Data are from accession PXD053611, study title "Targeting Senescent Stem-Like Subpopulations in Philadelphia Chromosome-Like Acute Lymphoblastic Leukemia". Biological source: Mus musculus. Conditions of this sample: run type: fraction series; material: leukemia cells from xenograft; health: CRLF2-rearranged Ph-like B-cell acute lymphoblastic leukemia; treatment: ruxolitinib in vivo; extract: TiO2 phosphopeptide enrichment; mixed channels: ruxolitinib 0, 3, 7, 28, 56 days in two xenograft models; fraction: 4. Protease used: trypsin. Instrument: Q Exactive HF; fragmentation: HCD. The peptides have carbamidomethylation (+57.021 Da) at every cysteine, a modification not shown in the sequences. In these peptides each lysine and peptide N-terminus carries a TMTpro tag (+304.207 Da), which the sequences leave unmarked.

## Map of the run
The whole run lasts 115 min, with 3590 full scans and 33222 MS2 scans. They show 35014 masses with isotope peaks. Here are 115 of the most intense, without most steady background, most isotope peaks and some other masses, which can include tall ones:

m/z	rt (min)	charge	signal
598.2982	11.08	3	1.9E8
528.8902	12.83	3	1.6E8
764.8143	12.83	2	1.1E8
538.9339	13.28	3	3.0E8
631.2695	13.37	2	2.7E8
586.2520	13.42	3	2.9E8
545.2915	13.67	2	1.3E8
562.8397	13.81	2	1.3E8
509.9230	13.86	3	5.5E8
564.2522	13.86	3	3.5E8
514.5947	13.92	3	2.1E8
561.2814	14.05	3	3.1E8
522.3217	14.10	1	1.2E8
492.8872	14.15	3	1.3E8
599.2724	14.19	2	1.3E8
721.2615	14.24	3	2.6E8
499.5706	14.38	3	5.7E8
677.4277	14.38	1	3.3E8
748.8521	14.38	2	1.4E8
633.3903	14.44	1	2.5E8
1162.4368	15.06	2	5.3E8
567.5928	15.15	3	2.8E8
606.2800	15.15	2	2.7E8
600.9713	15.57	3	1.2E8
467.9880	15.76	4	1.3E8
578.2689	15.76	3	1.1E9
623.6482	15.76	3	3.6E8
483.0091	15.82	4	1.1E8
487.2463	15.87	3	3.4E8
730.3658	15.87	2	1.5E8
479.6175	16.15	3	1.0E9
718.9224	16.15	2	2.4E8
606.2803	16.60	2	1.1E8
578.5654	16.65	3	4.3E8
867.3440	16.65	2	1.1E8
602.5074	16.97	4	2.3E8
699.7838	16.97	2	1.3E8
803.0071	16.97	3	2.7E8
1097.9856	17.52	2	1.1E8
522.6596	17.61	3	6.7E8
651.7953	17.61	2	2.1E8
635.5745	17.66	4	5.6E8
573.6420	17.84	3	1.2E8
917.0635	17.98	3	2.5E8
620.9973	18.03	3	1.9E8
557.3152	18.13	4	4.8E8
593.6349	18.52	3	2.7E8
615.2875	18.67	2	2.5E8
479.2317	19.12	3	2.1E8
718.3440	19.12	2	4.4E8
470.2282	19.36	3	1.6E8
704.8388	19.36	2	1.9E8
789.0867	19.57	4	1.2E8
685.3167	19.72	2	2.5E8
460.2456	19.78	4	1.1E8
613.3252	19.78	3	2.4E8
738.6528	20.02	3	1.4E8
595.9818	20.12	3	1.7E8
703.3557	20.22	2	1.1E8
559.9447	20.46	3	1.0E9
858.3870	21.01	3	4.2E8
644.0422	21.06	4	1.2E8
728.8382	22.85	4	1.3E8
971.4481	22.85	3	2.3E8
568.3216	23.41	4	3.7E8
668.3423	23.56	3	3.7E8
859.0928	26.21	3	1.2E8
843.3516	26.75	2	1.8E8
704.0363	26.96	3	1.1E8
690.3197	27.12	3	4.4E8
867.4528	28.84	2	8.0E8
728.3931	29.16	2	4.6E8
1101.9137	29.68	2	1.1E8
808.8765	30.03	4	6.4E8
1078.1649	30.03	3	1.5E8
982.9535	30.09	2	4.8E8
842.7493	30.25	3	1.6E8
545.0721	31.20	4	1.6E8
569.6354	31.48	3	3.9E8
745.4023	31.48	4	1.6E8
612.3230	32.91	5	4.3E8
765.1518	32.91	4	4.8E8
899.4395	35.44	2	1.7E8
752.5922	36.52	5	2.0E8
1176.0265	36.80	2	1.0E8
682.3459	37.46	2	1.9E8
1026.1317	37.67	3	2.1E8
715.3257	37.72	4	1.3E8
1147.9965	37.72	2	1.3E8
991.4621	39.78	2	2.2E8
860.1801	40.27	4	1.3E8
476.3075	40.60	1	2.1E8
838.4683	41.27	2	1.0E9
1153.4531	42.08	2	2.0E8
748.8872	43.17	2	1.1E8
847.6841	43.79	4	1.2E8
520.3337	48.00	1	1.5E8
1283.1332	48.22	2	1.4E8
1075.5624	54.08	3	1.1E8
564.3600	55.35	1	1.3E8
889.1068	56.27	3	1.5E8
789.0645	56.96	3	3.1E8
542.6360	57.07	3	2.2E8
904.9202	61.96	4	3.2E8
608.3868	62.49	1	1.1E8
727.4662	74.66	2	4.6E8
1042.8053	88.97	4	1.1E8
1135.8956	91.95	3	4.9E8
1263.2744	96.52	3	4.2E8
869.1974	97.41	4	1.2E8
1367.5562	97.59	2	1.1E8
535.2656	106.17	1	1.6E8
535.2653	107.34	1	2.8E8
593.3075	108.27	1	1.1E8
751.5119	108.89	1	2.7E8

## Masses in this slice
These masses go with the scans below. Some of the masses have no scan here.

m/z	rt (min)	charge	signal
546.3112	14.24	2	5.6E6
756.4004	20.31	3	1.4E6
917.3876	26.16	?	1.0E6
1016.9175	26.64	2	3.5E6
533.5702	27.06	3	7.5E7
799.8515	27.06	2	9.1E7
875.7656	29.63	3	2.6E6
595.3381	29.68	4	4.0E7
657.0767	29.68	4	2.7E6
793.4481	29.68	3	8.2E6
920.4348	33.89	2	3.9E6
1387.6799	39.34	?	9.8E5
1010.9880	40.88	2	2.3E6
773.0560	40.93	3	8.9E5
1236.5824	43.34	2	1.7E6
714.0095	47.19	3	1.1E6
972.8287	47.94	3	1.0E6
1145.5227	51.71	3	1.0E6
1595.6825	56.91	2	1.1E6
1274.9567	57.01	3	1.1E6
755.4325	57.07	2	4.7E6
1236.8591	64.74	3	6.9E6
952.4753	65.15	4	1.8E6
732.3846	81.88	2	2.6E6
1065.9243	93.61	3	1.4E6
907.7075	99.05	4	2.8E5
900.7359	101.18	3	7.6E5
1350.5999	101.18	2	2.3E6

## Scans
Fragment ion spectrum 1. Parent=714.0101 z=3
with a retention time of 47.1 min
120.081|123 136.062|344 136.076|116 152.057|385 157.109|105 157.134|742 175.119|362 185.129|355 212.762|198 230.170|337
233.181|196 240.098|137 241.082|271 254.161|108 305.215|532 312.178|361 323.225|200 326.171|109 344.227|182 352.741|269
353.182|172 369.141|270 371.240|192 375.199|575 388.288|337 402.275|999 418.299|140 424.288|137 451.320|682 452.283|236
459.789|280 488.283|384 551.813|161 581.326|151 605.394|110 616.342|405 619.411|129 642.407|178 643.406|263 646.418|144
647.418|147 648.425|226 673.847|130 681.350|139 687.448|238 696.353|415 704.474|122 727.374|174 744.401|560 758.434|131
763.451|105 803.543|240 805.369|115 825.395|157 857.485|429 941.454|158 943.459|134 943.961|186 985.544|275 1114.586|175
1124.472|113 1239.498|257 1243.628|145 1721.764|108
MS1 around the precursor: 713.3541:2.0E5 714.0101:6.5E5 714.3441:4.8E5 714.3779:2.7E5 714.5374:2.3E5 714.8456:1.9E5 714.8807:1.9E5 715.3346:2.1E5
Peptide: FEDEDS(ph)DDVPRK (99%)
Ion assignments:
m/z 120.08: imm. F
m/z 305.22: tag ion
m/z 344.23: y3-NH3++
m/z 352.74: y3++
m/z 402.28: y4++
m/z 424.29: a1+
m/z 451.32: y1+
m/z 452.28: b1+
m/z 459.79: y5++
m/z 551.81: y7-H3PO4++
m/z 581.33: b2+
m/z 673.85: y9-H3PO4++
m/z 681.35: precursor-H3PO4+++
m/z 687.45: y3-NH3+
m/z 696.35: b3+
m/z 704.47: y3+
m/z 803.54: y4+
m/z 825.40: b4+
m/z 1124.47: b7-H3PO4+
m/z 1239.50: b8-H3PO4+

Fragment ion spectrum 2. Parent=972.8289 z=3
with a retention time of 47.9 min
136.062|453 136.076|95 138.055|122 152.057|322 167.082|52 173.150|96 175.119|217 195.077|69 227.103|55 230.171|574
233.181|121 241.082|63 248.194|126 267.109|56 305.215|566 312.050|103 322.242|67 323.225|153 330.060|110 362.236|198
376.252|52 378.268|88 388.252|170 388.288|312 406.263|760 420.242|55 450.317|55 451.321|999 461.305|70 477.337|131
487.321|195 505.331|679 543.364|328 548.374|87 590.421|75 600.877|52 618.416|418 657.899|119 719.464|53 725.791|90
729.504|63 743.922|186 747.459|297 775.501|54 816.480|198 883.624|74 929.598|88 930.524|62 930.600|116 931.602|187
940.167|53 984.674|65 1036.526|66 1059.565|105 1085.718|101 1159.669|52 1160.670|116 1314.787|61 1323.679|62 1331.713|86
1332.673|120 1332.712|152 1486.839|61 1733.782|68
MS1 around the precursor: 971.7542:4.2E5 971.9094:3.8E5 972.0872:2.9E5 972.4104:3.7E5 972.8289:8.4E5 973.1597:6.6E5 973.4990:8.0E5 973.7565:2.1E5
Peptide: TVLES(ph)GGETGDGDNDTTKK (98%)
Ion assignments:
m/z 305.22: tag ion
m/z 378.27: a1+
m/z 406.26: b1+
m/z 451.32: y1+
m/z 477.34: a2+
m/z 487.32: b2-H2O+
m/z 505.33: b2+
m/z 543.36: y4++
m/z 590.42: a3+
m/z 600.88: y5++
m/z 618.42: b3+
m/z 657.90: y6++
m/z 719.46: a4+
m/z 743.92: y8++
m/z 747.46: b4+
m/z 816.48: b5-H3PO4+
m/z 883.62: y2+
m/z 930.52: b7-H3PO4+
m/z 940.17: precursor-H3PO4+++
m/z 984.67: y3+
m/z 1036.53: y15-H3PO4++
m/z 1059.57: b8-H3PO4+
m/z 1085.72: y4+
m/z 1314.79: y6+
m/z 1332.67: b11-H3PO4+
m/z 1486.84: y8+
m/z 1733.78: b15-H3PO4+

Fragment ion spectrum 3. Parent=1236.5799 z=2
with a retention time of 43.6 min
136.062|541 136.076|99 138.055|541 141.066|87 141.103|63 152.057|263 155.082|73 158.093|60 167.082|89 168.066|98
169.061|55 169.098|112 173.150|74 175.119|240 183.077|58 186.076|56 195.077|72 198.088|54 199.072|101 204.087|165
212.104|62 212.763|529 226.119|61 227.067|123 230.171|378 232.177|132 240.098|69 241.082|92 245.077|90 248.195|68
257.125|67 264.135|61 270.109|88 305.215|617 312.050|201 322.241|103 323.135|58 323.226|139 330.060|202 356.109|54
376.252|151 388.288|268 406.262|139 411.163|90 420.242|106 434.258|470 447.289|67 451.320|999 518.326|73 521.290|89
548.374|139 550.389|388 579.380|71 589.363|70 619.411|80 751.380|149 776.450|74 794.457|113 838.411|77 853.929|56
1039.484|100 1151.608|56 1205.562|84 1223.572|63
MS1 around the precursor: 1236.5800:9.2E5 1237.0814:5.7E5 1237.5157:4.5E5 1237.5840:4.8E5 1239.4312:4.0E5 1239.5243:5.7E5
Peptide: ESTESSNTT(ph)IEDEDVK (45%); else ESTESSNT(ph)TIEDEDVK (35%); else ESTESS(ph)NTTIEDEDVK (15%)
Ion assignments (first sequence):
m/z 305.22: tag ion
m/z 406.26: a1+
m/z 434.26: b1+
m/z 451.32: y1+
m/z 521.29: b2+
m/z 550.39: y2+
m/z 751.38: b4+
m/z 776.45: y4-H2O+
m/z 794.46: y4+
m/z 838.41: b5+
m/z 1039.48: b7+
m/z 1151.61: y7+
m/z 1223.57: b9-H3PO4+

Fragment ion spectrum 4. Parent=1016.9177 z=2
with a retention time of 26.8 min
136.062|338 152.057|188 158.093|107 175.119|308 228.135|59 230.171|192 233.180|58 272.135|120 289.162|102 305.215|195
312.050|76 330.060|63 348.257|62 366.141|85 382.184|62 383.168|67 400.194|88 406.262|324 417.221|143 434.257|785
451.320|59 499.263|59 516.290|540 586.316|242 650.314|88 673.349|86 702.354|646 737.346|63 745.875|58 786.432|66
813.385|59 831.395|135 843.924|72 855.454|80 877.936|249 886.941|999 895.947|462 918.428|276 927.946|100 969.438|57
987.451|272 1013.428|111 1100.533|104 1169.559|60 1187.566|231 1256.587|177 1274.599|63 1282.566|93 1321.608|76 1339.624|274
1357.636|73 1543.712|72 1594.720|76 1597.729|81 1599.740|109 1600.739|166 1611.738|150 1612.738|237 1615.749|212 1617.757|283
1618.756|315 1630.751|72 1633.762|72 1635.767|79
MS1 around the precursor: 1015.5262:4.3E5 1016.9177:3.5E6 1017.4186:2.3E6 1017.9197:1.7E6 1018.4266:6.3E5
Peptide: EM(ox)S(ph)SLS(ph)SEGEVQNR (90%)
Ion assignments:
m/z 158.09: y1-NH3+
m/z 175.12: y1+
m/z 272.14: y2-NH3+
m/z 289.16: y2+
m/z 305.22: tag ion
m/z 400.19: y3-NH3+
m/z 406.26: a1+
m/z 417.22: y3+
m/z 434.26: b1+
m/z 499.26: y4-NH3+
m/z 516.29: y4+
m/z 650.31: b3-H3PO4+
m/z 702.35: y6+
m/z 737.35: b4-H3PO4+
m/z 813.39: y7-H2O+
m/z 831.40: y7+
m/z 918.43: y8+
m/z 987.45: y9-H3PO4+
m/z 1100.53: y10-H3PO4+
m/z 1187.57: y11-H3PO4+

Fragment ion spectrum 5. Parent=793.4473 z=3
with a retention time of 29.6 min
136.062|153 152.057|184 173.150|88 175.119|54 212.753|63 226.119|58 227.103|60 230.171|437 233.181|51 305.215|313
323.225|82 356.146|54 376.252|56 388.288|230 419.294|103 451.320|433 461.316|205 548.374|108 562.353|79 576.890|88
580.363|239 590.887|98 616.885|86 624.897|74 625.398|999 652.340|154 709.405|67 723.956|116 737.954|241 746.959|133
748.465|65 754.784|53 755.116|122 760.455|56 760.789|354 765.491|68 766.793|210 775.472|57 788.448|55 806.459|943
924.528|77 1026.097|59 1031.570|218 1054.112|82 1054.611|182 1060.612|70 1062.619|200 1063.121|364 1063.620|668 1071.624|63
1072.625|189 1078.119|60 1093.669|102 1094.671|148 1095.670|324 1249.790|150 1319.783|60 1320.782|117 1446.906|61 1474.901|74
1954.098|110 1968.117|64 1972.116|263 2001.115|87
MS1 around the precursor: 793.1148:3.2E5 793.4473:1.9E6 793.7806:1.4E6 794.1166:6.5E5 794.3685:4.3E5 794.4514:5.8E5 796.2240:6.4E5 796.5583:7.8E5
Peptide: RISSKS(ph)PQPEEK (99%)
Ion assignments:
m/z 305.22: tag ion
m/z 356.15: internal-PEE
m/z 451.32: y1+
m/z 461.32: b1+
m/z 562.35: y2-H2O+
m/z 580.36: y2+
m/z 590.89: b5++
m/z 625.40: b6-H3PO4++
m/z 709.41: y3+
m/z 737.95: b8-H3PO4++
m/z 748.47: b4+
m/z 760.79: precursor-H3PO4+++
m/z 788.45: y4-H2O+
m/z 806.46: y4+
m/z 1031.57: y6+
m/z 1249.79: b6-H3PO4+
m/z 1474.90: b8-H3PO4+

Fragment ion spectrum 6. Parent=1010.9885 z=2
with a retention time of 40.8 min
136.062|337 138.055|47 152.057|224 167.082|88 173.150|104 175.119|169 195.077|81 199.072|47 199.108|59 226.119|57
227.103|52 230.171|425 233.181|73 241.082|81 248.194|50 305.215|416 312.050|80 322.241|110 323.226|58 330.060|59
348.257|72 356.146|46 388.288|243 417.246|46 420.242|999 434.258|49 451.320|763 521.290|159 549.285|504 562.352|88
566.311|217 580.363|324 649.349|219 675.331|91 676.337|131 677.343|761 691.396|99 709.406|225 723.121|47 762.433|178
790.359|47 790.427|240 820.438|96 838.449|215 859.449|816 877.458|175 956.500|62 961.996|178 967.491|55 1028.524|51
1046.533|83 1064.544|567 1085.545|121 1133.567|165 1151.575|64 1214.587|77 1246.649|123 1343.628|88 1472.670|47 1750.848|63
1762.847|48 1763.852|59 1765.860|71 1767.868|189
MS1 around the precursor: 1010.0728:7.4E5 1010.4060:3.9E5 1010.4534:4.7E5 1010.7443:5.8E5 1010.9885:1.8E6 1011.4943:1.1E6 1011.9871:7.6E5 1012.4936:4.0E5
Peptide: DEQLS(ph)PEEEEK (99%)
Ion assignments:
m/z 199.11: internal-PE-CO
m/z 227.10: internal-PE
m/z 305.22: tag ion
m/z 356.15: internal-PEE
m/z 420.24: b1+
m/z 451.32: y1+
m/z 521.29: a2+
m/z 549.29: b2+
m/z 562.35: y2-H2O+
m/z 580.36: y2+
m/z 649.35: a3+
m/z 677.34: b3+
m/z 691.40: y3-H2O+
m/z 709.41: y3+
m/z 762.43: a4+
m/z 790.43: b4+
m/z 820.44: y4-H2O+
m/z 838.45: y4+
m/z 859.45: b5-H3PO4+
m/z 956.50: b6-H3PO4+
m/z 962.00: precursor-H3PO4++
m/z 967.49: y5+
m/z 1046.53: y6-H2O+
m/z 1064.54: y6+
m/z 1085.55: b7-H3PO4+
m/z 1133.57: y7-H3PO4+
m/z 1214.59: b8-H3PO4+
m/z 1246.65: y8-H3PO4+
m/z 1343.63: b9-H3PO4+

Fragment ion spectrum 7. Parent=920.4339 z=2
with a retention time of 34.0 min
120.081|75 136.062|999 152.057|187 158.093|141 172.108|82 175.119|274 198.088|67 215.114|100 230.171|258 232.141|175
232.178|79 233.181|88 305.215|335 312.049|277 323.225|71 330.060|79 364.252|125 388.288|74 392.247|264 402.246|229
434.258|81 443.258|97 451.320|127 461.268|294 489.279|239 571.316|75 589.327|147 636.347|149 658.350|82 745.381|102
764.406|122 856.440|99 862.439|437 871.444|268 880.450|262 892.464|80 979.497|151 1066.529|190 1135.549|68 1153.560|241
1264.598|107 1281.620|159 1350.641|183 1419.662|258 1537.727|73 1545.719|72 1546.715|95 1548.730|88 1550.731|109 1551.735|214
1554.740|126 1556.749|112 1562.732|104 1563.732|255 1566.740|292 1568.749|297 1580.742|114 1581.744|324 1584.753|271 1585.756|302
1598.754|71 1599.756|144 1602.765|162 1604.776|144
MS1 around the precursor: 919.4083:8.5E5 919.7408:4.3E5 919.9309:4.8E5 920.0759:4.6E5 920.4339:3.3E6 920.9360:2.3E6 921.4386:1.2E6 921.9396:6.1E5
Peptide: SS(ph)QSSSQQFSGIGR (99%)
Ion assignments:
m/z 120.08: imm. F
m/z 158.09: y1-NH3+
m/z 175.12: y1+
m/z 215.11: y2-NH3+
m/z 232.14: y2+
m/z 305.22: tag ion
m/z 364.25: a1+
m/z 392.25: b1+
m/z 402.25: y4+
m/z 461.27: b2-H3PO4+
m/z 489.28: y5+
m/z 589.33: b3-H3PO4+
m/z 636.35: y6+
m/z 764.41: y7+
m/z 871.44: precursor-H3PO4++
m/z 892.46: y8+
m/z 979.50: y9+
m/z 1066.53: y10+
m/z 1135.55: y11-H2O+
m/z 1153.56: y11+
m/z 1264.60: y12-NH3+
m/z 1281.62: y12+
m/z 1350.64: y13-H3PO4+

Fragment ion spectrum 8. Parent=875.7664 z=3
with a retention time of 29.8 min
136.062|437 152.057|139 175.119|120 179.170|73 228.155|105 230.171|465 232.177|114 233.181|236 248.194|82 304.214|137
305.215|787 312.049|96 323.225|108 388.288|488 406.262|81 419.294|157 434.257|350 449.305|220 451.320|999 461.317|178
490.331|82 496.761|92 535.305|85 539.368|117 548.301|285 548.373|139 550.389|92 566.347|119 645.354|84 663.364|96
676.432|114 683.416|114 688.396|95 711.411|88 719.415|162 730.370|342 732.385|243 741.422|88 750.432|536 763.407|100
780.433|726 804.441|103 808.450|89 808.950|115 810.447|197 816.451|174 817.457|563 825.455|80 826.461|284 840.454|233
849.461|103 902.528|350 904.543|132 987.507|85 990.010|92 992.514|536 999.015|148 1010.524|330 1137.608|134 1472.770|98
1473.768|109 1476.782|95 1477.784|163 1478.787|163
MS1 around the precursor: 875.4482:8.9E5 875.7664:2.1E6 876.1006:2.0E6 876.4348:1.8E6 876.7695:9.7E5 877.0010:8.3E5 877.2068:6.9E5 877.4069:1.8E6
Peptide: RSYS(ph)PDGKES(ph)PSDK (95%)
Ion assignments:
m/z 305.22: tag ion
m/z 451.32: y1+
m/z 461.32: b1+
m/z 496.76: b6-H3PO4++
m/z 566.35: y2+
m/z 683.42: a3+
m/z 711.41: b3+
m/z 719.42: y8-H3PO4++
m/z 741.42: b8-H3PO4++
m/z 750.43: y4+
m/z 780.43: b4-H3PO4+
m/z 825.46: y10-H3PO4++
m/z 992.51: b6-H3PO4+
m/z 1478.79: y7+

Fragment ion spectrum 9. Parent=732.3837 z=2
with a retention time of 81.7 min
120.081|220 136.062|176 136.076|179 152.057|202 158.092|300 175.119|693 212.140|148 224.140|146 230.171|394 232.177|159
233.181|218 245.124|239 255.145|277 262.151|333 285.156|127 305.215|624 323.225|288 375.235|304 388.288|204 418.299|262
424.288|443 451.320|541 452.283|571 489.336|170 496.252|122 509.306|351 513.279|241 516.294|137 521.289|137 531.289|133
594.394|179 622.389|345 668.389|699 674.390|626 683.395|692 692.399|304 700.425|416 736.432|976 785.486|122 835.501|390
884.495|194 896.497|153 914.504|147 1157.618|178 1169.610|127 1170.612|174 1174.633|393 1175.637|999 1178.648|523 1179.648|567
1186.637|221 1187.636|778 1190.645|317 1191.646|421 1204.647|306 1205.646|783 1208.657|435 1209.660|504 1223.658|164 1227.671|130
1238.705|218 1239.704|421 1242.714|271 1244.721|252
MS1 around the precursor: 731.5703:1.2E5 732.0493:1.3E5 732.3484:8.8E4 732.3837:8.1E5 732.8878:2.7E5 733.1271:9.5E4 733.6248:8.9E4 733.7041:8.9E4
Peptide: FGLNVSS(ph)ISR (75%); else FGLNVS(ph)SISR (20%)
Ion assignments (first sequence):
m/z 120.08: imm. F
m/z 158.09: y1-NH3+
m/z 175.12: y1+
m/z 245.12: y2-NH3+
m/z 262.15: y2+
m/z 285.16: internal-GLN
m/z 305.22: tag ion
m/z 375.24: y3+
m/z 424.29: a1+
m/z 452.28: b1+
m/z 509.31: b2+
m/z 531.29: y5-H3PO4+
m/z 594.39: a3+
m/z 622.39: b3+
m/z 683.40: precursor-H3PO4++
m/z 736.43: b4+
m/z 835.50: b5+
m/z 914.50: y9-H3PO4+

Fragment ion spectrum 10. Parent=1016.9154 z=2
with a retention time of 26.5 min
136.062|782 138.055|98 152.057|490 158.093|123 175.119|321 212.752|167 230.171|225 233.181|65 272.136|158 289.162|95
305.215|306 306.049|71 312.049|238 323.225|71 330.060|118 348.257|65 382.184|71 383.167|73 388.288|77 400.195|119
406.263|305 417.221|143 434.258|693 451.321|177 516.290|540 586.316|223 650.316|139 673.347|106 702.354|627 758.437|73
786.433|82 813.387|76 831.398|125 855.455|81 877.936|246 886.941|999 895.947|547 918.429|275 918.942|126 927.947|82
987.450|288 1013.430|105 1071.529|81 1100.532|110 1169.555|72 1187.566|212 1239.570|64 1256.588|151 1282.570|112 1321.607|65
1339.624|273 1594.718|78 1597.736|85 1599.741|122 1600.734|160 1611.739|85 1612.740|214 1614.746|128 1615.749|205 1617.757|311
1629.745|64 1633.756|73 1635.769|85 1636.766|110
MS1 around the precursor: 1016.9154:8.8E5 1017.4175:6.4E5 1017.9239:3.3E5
The same precursor as scan 4 and at about the same time. Shared peaks include that scan's b1+, y1+, y2+, y3+, y4+, y6+, y7+ and y8+.
Peptide: EM(ox)S(ph)SLS(ph)SEGEVQNR (90%)
Ion assignments:
m/z 158.09: y1-NH3+
m/z 175.12: y1+
m/z 272.14: y2-NH3+
m/z 289.16: y2+
m/z 305.22: tag ion
m/z 400.20: y3-NH3+
m/z 406.26: a1+
m/z 417.22: y3+
m/z 434.26: b1+
m/z 516.29: y4+
m/z 650.32: b3-H3PO4+
m/z 702.35: y6+
m/z 813.39: y7-H2O+
m/z 831.40: y7+
m/z 918.43: y8+
m/z 987.45: y9-H3PO4+
m/z 1100.53: y10-H3PO4+
m/z 1187.57: y11-H3PO4+

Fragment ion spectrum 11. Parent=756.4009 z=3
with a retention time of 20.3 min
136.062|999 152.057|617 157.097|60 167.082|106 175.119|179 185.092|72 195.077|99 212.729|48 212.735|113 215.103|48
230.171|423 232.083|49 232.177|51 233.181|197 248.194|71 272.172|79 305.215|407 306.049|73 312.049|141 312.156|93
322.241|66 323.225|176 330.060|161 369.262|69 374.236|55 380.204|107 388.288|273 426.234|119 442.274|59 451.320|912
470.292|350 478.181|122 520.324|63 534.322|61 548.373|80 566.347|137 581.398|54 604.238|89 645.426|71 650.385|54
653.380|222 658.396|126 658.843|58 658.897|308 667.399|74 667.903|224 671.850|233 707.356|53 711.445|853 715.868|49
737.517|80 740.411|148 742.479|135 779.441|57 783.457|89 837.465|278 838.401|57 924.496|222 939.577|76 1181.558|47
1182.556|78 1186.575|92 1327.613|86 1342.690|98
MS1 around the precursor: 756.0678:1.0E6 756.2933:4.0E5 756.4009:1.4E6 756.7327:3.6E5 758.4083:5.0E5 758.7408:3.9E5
Peptide: KSDGACDSPSSDK selected as M+1 (99%)
Ion assignments:
m/z 305.22: tag ion
m/z 369.26: b1++
m/z 451.32: y1+
m/z 470.29: b3++
m/z 534.32: b5++
m/z 566.35: y2+
m/z 653.38: y3+
m/z 671.85: b7++
m/z 737.52: b1+
m/z 740.41: y4+
m/z 837.47: y5+
m/z 924.50: y6+
m/z 939.58: b3+
m/z 1327.61: y10+
m/z 1342.69: b7+

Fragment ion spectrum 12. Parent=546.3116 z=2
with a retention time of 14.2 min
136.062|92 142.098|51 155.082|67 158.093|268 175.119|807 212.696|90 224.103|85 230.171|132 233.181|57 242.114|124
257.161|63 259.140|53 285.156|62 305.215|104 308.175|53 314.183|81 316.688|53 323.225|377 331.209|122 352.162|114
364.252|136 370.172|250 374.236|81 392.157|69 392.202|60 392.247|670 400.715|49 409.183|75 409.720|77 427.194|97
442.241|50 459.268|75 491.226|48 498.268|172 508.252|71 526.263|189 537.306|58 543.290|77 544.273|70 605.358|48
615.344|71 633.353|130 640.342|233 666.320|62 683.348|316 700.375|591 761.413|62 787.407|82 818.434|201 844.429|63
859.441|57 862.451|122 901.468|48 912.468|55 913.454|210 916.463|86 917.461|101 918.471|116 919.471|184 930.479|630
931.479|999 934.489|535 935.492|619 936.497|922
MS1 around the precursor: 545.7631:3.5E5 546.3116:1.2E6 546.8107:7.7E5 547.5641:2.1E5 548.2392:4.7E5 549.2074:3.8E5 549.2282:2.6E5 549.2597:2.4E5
Peptide: SPGSQGVR (99%)
Ion assignments:
m/z 158.09: y1-NH3+
m/z 175.12: y1+
m/z 224.10: internal-PGS-H2O
m/z 242.11: internal-PGS
m/z 257.16: y2-NH3+
m/z 285.16: internal-QGV
m/z 305.22: tag ion
m/z 314.18: y3-NH3+
m/z 331.21: y3+
m/z 364.25: a1+
m/z 370.17: internal-PGSQ
m/z 392.25: b1+
m/z 427.19: internal-PGSQG
m/z 442.24: y4-NH3+
m/z 459.27: y4+
m/z 526.26: internal-PGSQGV
m/z 537.31: precursor-H2O++
m/z 605.36: a4+
m/z 615.34: b4-H2O+
m/z 633.35: b4+
m/z 683.35: y7-NH3+
m/z 700.38: y7+
m/z 761.41: b5+
m/z 818.43: b6+

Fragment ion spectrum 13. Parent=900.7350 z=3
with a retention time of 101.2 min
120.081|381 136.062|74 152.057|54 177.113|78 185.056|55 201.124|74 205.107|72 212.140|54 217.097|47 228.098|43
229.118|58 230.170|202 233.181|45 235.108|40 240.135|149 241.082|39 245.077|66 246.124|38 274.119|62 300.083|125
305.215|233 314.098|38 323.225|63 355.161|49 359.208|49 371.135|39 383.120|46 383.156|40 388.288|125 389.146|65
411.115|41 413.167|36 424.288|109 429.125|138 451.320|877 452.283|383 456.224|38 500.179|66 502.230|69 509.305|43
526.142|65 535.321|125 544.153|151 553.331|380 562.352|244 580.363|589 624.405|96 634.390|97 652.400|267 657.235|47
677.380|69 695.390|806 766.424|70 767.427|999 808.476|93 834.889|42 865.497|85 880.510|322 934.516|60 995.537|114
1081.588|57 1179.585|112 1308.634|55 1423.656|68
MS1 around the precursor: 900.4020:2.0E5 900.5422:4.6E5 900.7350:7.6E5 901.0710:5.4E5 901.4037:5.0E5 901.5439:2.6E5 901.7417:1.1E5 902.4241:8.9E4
Peptide: FTVDLDS(ph)DEDFS(ph)GLDEK (99%)
Ion assignments:
m/z 120.08: imm. F
m/z 201.12: internal-TV
m/z 229.12: internal-DL
m/z 245.08: internal-DE
m/z 305.22: tag ion
m/z 424.29: a1+
m/z 451.32: y1+
m/z 452.28: b1+
m/z 535.32: b2-H2O+
m/z 553.33: b2+
m/z 562.35: y2-H2O+
m/z 580.36: y2+
m/z 624.41: a3+
m/z 634.39: b3-H2O+
m/z 652.40: b3+
m/z 677.38: y3-H2O+
m/z 695.39: y3+
m/z 767.43: b4+
m/z 808.48: y4+
m/z 865.50: y5+
m/z 880.51: b5+
m/z 934.52: y6-H3PO4+
m/z 995.54: b6+
m/z 1081.59: y7-H3PO4+
m/z 1308.63: b9-H3PO4+

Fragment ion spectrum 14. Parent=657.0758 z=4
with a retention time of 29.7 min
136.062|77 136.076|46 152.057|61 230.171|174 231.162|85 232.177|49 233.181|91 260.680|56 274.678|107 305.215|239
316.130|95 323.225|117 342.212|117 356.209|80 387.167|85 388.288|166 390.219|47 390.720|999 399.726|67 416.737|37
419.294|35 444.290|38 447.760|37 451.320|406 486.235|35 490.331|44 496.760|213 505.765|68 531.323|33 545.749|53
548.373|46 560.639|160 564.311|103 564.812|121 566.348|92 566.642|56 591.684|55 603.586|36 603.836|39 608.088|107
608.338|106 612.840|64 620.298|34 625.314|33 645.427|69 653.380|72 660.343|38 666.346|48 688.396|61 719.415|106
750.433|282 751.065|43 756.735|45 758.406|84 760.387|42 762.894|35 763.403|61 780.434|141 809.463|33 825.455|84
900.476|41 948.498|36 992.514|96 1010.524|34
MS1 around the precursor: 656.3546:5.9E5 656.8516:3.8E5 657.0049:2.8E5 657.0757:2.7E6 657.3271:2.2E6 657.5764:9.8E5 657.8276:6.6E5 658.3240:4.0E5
The same neutral mass as scan 8, in a different charge state and at about the same time. Shared peaks include scan 8's y1+, y2+ and y4+.
Peptide: RSYS(ph)PDGKES(ph)PSDK (99%)
Ion assignments:
m/z 136.08: imm. Y
m/z 231.16: b1++
m/z 274.68: b2++
m/z 305.22: tag ion
m/z 356.21: b3++
m/z 390.72: b4-H3PO4++
m/z 451.32: y1+
m/z 490.33: internal-GK
m/z 496.76: b6-H3PO4++
m/z 531.32: b2-NH3+
m/z 545.75: b6++
m/z 566.35: y2+
m/z 653.38: y3+
m/z 719.42: y8-H3PO4++
m/z 750.43: y4+
m/z 780.43: b4-H3PO4+
m/z 825.46: y10-H3PO4++
m/z 948.50: y6-H3PO4+
m/z 992.51: b6-H3PO4+

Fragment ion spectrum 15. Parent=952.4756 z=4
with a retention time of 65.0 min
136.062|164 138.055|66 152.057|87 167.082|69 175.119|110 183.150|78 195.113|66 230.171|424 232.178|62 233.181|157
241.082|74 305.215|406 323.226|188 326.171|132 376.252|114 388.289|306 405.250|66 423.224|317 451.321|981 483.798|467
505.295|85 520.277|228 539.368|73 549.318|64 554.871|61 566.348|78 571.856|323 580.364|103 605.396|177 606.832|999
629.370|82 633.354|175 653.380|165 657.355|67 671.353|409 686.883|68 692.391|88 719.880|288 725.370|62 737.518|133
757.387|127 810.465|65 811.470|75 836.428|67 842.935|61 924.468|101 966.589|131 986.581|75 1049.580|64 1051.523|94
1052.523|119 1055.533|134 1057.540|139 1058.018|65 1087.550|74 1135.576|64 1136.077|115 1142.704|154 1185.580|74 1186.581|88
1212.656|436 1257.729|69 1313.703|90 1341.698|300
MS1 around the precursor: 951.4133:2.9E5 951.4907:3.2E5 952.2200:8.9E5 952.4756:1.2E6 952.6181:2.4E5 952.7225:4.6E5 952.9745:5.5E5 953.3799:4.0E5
Peptide: KNDMDEPPPLDYGS(ph)GEDDGKSDK selected as M+1 (98%)
Ion assignments:
m/z 195.11: internal-PP
m/z 305.22: tag ion
m/z 326.17: internal-PLD
m/z 405.25: internal-PPPL
m/z 423.22: internal-PPLD
m/z 451.32: y1+
m/z 483.80: b3++
m/z 520.28: y9+++
m/z 549.32: b4++
m/z 566.35: y2+
m/z 571.86: y5++
m/z 606.83: b5++
m/z 629.37: y6++
m/z 653.38: y3+
m/z 671.35: b6++
m/z 686.88: y7++
m/z 692.39: internal-DGKS
m/z 719.88: b7++
m/z 737.52: b1+
m/z 842.94: y11-H3PO4++
m/z 924.47: y12-H3PO4++
m/z 966.59: b3+
m/z 1135.58: y16-H3PO4++
m/z 1136.08: y16-H3PO4++ 13C
m/z 1142.70: y5+
m/z 1212.66: b5+
m/z 1257.73: y6+
m/z 1313.70: a6+
m/z 1341.70: b6+

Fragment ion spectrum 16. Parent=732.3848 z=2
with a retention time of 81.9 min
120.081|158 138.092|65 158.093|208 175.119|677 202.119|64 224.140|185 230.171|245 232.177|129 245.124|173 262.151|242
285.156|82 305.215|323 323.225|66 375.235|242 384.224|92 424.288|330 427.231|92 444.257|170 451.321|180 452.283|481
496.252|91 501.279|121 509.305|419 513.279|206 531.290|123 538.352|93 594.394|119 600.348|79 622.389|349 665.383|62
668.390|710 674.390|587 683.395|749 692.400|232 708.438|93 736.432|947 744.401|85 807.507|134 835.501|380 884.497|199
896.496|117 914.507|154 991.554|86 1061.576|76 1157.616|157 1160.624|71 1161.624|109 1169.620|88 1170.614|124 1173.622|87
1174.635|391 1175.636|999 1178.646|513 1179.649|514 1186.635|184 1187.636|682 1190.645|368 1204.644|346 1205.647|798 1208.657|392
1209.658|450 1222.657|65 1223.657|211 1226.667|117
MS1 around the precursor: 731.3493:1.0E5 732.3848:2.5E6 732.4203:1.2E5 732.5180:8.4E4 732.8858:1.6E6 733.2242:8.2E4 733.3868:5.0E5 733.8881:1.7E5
Peptide: FGLNVSS(ph)ISR (95%)
Ion assignments:
m/z 120.08: imm. F
m/z 158.09: y1-NH3+
m/z 175.12: y1+
m/z 245.12: y2-NH3+
m/z 262.15: y2+
m/z 285.16: internal-GLN
m/z 305.22: tag ion
m/z 375.24: y3+
m/z 384.22: internal-GLNV
m/z 424.29: a1+
m/z 444.26: y4-H3PO4+
m/z 452.28: b1+
m/z 509.31: b2+
m/z 531.29: y5-H3PO4+
m/z 594.39: a3+
m/z 622.39: b3+
m/z 683.40: precursor-H3PO4++
m/z 708.44: a4+
m/z 736.43: b4+
m/z 744.40: y7-H3PO4+
m/z 807.51: a5+
m/z 835.50: b5+
m/z 914.51: y9-H3PO4+
m/z 991.55: b7-H3PO4+

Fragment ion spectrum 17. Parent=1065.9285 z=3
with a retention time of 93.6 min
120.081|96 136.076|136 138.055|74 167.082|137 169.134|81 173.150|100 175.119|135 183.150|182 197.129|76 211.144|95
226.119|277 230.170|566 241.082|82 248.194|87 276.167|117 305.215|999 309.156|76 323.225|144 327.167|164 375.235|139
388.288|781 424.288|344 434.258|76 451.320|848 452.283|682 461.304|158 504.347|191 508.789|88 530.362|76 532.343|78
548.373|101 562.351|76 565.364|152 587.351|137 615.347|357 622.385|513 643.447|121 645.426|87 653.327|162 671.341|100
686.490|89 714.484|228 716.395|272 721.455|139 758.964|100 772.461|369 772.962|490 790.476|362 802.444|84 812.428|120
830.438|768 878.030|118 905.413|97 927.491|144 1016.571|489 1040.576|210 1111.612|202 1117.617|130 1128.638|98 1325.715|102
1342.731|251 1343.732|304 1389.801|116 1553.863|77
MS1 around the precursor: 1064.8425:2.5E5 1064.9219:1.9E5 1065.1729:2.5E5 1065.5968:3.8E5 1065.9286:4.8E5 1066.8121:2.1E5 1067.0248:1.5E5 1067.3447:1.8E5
Peptide: FYTNPIAKPIPQTPES(ph)VGNK selected as M+2 (99%)
Ion assignments:
m/z 120.08: imm. F
m/z 136.08: imm. Y
m/z 183.15: internal-PI-CO
m/z 211.14: internal-PI
m/z 226.12: internal-PQ
m/z 305.22: tag ion
m/z 309.16: internal-PQT-H2O
m/z 327.17: internal-PQT
m/z 424.29: a1+
m/z 451.32: y1+
m/z 452.28: b1+
m/z 504.35: internal-AK
m/z 508.79: y7-H3PO4++
m/z 530.36: internal-KP
m/z 565.36: y2+
m/z 587.35: a2+
m/z 615.35: b2+
m/z 622.39: y3+
m/z 643.45: internal-KPI
m/z 714.48: internal-PIAK
m/z 716.40: b3+
m/z 721.46: y4+
m/z 772.46: b8++
m/z 772.96: b8++ 13C
m/z 790.48: y5-H3PO4+
m/z 802.44: a4+
m/z 812.43: b4-H2O+
m/z 830.44: b4+
m/z 927.49: b5+
m/z 1016.57: y7-H3PO4+
m/z 1040.58: b6+
m/z 1111.61: b7+
m/z 1117.62: y8-H3PO4+
m/z 1342.73: y10-H3PO4+
m/z 1343.73: y10-H3PO4+ 13C

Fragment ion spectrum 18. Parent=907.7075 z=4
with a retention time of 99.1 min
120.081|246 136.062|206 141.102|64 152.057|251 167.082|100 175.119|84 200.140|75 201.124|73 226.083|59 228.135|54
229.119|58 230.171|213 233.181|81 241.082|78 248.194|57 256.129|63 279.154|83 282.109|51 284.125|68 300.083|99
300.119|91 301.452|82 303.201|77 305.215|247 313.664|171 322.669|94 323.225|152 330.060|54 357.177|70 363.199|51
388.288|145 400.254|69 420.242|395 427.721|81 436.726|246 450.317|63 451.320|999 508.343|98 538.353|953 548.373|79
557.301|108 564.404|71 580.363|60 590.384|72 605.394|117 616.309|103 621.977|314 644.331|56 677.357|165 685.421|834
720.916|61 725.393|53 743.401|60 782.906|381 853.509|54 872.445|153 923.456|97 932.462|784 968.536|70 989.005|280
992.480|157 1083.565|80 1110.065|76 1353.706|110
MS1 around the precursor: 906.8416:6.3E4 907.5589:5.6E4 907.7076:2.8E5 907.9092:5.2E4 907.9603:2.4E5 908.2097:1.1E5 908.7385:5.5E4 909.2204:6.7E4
Peptide: DHSVEPLRDPNPSDILENLDDS(ph)VFSK selected as M+1 (98%)
Ion assignments:
m/z 120.08: imm. F
m/z 200.14: internal-NL-CO
m/z 201.12: internal-VE-CO
m/z 228.14: internal-NL
m/z 229.12: internal-VE
m/z 279.15: b2++
m/z 282.11: internal-PSD-H2O
m/z 300.12: internal-PSD
m/z 305.22: tag ion
m/z 313.66: b3-H2O++
m/z 322.67: b3++
m/z 357.18: internal-LEN
m/z 363.20: b4-H2O++
m/z 420.24: b1+
m/z 427.72: b5-H2O++
m/z 436.73: b5++
m/z 451.32: y1+
m/z 538.35: y2+
m/z 557.30: b2+
m/z 621.98: b14+++
m/z 644.33: b3+
m/z 677.36: b9++
m/z 685.42: y3+
m/z 725.39: b4-H2O+
m/z 743.40: b4+
m/z 782.91: b11++
m/z 853.51: y5-H3PO4+
m/z 872.45: b5+
m/z 923.46: b14-H2O++
m/z 932.46: b14++
m/z 968.54: y6-H3PO4+
m/z 989.01: b15++
m/z 1083.57: y7-H3PO4+
m/z 1110.07: b17++
m/z 1353.71: b9+

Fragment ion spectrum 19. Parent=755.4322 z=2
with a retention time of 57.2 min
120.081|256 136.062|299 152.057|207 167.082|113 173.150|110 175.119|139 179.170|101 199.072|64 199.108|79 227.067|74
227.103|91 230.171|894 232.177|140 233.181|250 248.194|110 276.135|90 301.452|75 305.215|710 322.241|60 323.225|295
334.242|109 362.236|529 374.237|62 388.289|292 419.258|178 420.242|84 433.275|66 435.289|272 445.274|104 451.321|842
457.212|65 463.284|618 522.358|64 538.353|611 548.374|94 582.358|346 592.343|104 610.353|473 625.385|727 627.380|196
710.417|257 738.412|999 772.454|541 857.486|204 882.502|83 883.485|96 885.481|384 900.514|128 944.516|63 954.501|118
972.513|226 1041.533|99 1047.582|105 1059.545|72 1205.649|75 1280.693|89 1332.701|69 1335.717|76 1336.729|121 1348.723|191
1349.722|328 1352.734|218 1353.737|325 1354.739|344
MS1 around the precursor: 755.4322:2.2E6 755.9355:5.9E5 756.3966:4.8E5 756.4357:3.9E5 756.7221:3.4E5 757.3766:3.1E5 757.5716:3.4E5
Peptide: GTFQFSSK (99%)
Ion assignments:
m/z 120.08: imm. F
m/z 276.14: internal-FQ
m/z 305.22: tag ion
m/z 334.24: a1+
m/z 362.24: b1+
m/z 435.29: a2+
m/z 445.27: b2-H2O+
m/z 451.32: y1+
m/z 463.28: b2+
m/z 538.35: y2+
m/z 582.36: a3+
m/z 592.34: b3-H2O+
m/z 610.35: b3+
m/z 625.39: y3+
m/z 710.42: a4+
m/z 738.41: b4+
m/z 772.45: y4+
m/z 857.49: a5+
m/z 882.50: y5-H2O+
m/z 883.49: y5-NH3+
m/z 885.48: b5+
m/z 900.51: y5+
m/z 944.52: a6+
m/z 954.50: b6-H2O+
m/z 972.51: b6+
m/z 1041.53: b7-H2O+
m/z 1047.58: y6+
m/z 1059.55: b7+

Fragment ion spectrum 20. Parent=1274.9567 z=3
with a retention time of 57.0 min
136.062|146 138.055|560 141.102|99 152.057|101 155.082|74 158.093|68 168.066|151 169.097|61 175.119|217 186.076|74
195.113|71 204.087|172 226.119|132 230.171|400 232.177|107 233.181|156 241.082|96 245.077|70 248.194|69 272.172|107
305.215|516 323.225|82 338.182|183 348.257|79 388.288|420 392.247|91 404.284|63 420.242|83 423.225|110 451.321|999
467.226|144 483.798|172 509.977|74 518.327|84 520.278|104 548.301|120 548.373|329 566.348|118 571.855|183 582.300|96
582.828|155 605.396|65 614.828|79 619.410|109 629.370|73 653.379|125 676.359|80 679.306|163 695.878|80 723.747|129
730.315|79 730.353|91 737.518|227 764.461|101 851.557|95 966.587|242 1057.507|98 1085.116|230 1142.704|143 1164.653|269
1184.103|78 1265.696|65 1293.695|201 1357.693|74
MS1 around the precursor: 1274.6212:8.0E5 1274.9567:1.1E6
Peptide: KNDM(ox)DEPPPLDYGS(ph)GEDDGKSDK selected as M+1 (75%); else KNDM(ox)DEPPPLDY(ph)GSGEDDGKSDK selected as M+1 (15%)
Ion assignments (first sequence):
m/z 305.22: tag ion
m/z 423.23: internal-PPLD
m/z 451.32: y1+
m/z 483.80: b3++
m/z 520.28: internal-PPPLD
m/z 566.35: y2+
m/z 571.86: y5++
m/z 614.83: b5++
m/z 629.37: y6++
m/z 653.38: y3+
m/z 737.52: b1+
m/z 851.56: b2+
m/z 966.59: b3+
m/z 1142.70: y5+
m/z 1164.65: b5-CH4SO+
m/z 1184.10: y17-H3PO4++
m/z 1293.70: b6-CH4SO+
m/z 1357.69: b6+

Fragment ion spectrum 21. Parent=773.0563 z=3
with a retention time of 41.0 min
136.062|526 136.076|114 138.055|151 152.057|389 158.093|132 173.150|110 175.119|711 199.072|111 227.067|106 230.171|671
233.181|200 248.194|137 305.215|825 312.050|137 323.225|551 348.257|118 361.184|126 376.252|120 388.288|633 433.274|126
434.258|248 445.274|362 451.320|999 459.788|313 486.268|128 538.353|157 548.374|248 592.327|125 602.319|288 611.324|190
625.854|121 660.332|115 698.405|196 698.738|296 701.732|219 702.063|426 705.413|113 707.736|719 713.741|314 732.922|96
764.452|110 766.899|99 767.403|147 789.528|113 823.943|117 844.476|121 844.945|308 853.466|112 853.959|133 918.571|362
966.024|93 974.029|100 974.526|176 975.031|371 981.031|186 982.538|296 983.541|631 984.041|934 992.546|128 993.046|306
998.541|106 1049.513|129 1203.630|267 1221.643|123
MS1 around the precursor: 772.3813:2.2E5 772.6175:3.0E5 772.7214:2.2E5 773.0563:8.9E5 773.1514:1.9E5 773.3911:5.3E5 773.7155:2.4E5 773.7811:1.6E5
Peptide: ESALS(ph)RASDES(ph)LRK (70%); else ESALSRAS(ph)DES(ph)LRK (20%)
Ion assignments (first sequence):
m/z 305.22: tag ion
m/z 434.26: b1+
m/z 451.32: y1+
m/z 459.79: y5-H3PO4++
m/z 592.33: b3+
m/z 602.32: b9-H3PO4++
m/z 705.41: b4+
m/z 789.53: y4-H3PO4+
m/z 918.57: y5-H3PO4+
m/z 998.54: y5-H2O+
m/z 1203.63: b9-H3PO4+

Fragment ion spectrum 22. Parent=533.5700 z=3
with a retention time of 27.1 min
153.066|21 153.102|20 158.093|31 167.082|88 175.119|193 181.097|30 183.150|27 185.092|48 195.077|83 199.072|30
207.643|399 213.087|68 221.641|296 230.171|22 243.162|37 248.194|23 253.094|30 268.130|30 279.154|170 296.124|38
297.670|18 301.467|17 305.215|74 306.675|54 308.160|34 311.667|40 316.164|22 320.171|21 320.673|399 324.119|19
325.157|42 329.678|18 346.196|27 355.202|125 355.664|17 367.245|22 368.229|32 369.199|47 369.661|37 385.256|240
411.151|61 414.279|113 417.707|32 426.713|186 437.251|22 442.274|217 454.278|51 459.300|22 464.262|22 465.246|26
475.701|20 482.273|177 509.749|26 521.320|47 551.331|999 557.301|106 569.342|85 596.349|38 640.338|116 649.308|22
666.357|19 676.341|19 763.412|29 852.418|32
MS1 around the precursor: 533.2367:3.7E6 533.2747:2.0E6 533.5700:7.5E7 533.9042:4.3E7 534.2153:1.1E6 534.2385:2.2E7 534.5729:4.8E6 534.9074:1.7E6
Peptide: HDT(ph)PDLS(ph)PPR (99%)
Ion assignments:
m/z 158.09: y1-NH3+
m/z 175.12: y1+
m/z 185.09: internal-PD-CO
m/z 213.09: internal-PD
m/z 221.64: b1++
m/z 279.15: b2++
m/z 305.22: tag ion
m/z 320.67: b3-H3PO4++
m/z 325.16: y5++
m/z 369.20: b4-H3PO4++
m/z 369.66: b3++
m/z 414.28: a1+
m/z 426.71: b5-H3PO4++
m/z 442.27: b1+
m/z 475.70: b5++
m/z 551.33: y5-H3PO4+
m/z 557.30: b2+
m/z 640.34: b3-H3PO4+
m/z 649.31: y5+
m/z 666.36: y6-H3PO4+
m/z 763.41: y7-H3PO4+
m/z 852.42: b5-H3PO4+

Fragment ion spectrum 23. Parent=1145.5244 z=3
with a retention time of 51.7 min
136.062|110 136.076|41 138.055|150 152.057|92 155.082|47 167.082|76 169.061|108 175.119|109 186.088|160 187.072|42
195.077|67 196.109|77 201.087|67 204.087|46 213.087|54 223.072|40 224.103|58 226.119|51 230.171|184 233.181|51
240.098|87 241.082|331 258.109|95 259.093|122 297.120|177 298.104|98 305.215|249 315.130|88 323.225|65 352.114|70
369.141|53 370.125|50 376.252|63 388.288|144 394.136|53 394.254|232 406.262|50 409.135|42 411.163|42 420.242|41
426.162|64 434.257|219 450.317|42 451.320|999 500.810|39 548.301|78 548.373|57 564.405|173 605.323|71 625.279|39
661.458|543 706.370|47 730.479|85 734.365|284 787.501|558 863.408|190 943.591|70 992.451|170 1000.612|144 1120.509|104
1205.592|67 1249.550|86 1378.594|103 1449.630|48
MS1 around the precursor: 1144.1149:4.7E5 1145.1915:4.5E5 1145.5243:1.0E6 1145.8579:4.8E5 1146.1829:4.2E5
Peptide: EGGGEEEQEEAEEEGQEGQGGVGS(ph)PLK selected as M+1 (98%)
Ion assignments:
m/z 169.06: internal-GE-H2O
m/z 186.09: internal-GQ
m/z 187.07: internal-GE
m/z 201.09: internal-EA
m/z 240.10: internal-EQ-H2O
m/z 241.08: internal-EE-H2O
m/z 258.11: internal-EQ
m/z 259.09: internal-EE
m/z 297.12: internal-EGQ-H2O
m/z 305.22: tag ion
m/z 315.13: internal-EGQ
m/z 394.25: y5-H3PO4++
m/z 406.26: a1+
m/z 434.26: b1+
m/z 451.32: y1+
m/z 500.81: y8-H3PO4++
m/z 548.30: b3+
m/z 564.41: y2+
m/z 605.32: b4+
m/z 661.46: y3+
m/z 706.37: a5+
m/z 730.48: y4-H3PO4+
m/z 734.37: b5+
m/z 787.50: y5-H3PO4+
m/z 863.41: b6+
m/z 943.59: y7-H3PO4+
m/z 992.45: b7+
m/z 1000.61: y8-H3PO4+
m/z 1120.51: b8+
m/z 1249.55: b9+
m/z 1378.59: b10+
m/z 1449.63: b11+

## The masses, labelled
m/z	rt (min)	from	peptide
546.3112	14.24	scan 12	SPGSQGVR
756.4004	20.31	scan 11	KSDGACDSPSSDK selected as M+1
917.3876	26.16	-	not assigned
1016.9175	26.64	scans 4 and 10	EM(ox)S(ph)SLS(ph)SEGEVQNR
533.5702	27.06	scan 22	HDT(ph)PDLS(ph)PPR
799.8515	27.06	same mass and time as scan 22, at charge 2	HDT(ph)PDLS(ph)PPR
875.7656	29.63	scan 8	RSYS(ph)PDGKES(ph)PSDK
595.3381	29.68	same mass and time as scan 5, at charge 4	RISSKS(ph)PQPEEK
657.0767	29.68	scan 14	RSYS(ph)PDGKES(ph)PSDK
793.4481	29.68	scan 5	RISSKS(ph)PQPEEK
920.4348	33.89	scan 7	SS(ph)QSSSQQFSGIGR
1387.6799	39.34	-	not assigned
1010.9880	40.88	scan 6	DEQLS(ph)PEEEEK
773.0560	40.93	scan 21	ESALS(ph)RASDES(ph)LRK (site uncertain)
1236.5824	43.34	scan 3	ESTESSNTT(ph)IEDEDVK (site uncertain)
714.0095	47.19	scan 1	FEDEDS(ph)DDVPRK
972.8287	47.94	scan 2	TVLES(ph)GGETGDGDNDTTKK
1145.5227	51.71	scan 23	EGGGEEEQEEAEEEGQEGQGGVGS(ph)PLK selected as M+1
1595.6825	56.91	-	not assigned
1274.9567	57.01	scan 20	KNDM(ox)DEPPPLDYGS(ph)GEDDGKSDK selected as M+1 (site uncertain)
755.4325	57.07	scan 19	GTFQFSSK
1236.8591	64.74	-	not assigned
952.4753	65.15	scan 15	KNDMDEPPPLDYGS(ph)GEDDGKSDK selected as M+1
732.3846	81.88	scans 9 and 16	FGLNVSS(ph)ISR
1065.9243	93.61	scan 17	FYTNPIAKPIPQTPES(ph)VGNK selected as M+2
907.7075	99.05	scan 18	DHSVEPLRDPNPSDILENLDDS(ph)VFSK selected as M+1
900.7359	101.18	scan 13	FTVDLDS(ph)DEDFS(ph)GLDEK
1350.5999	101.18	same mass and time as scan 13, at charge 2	FTVDLDS(ph)DEDFS(ph)GLDEK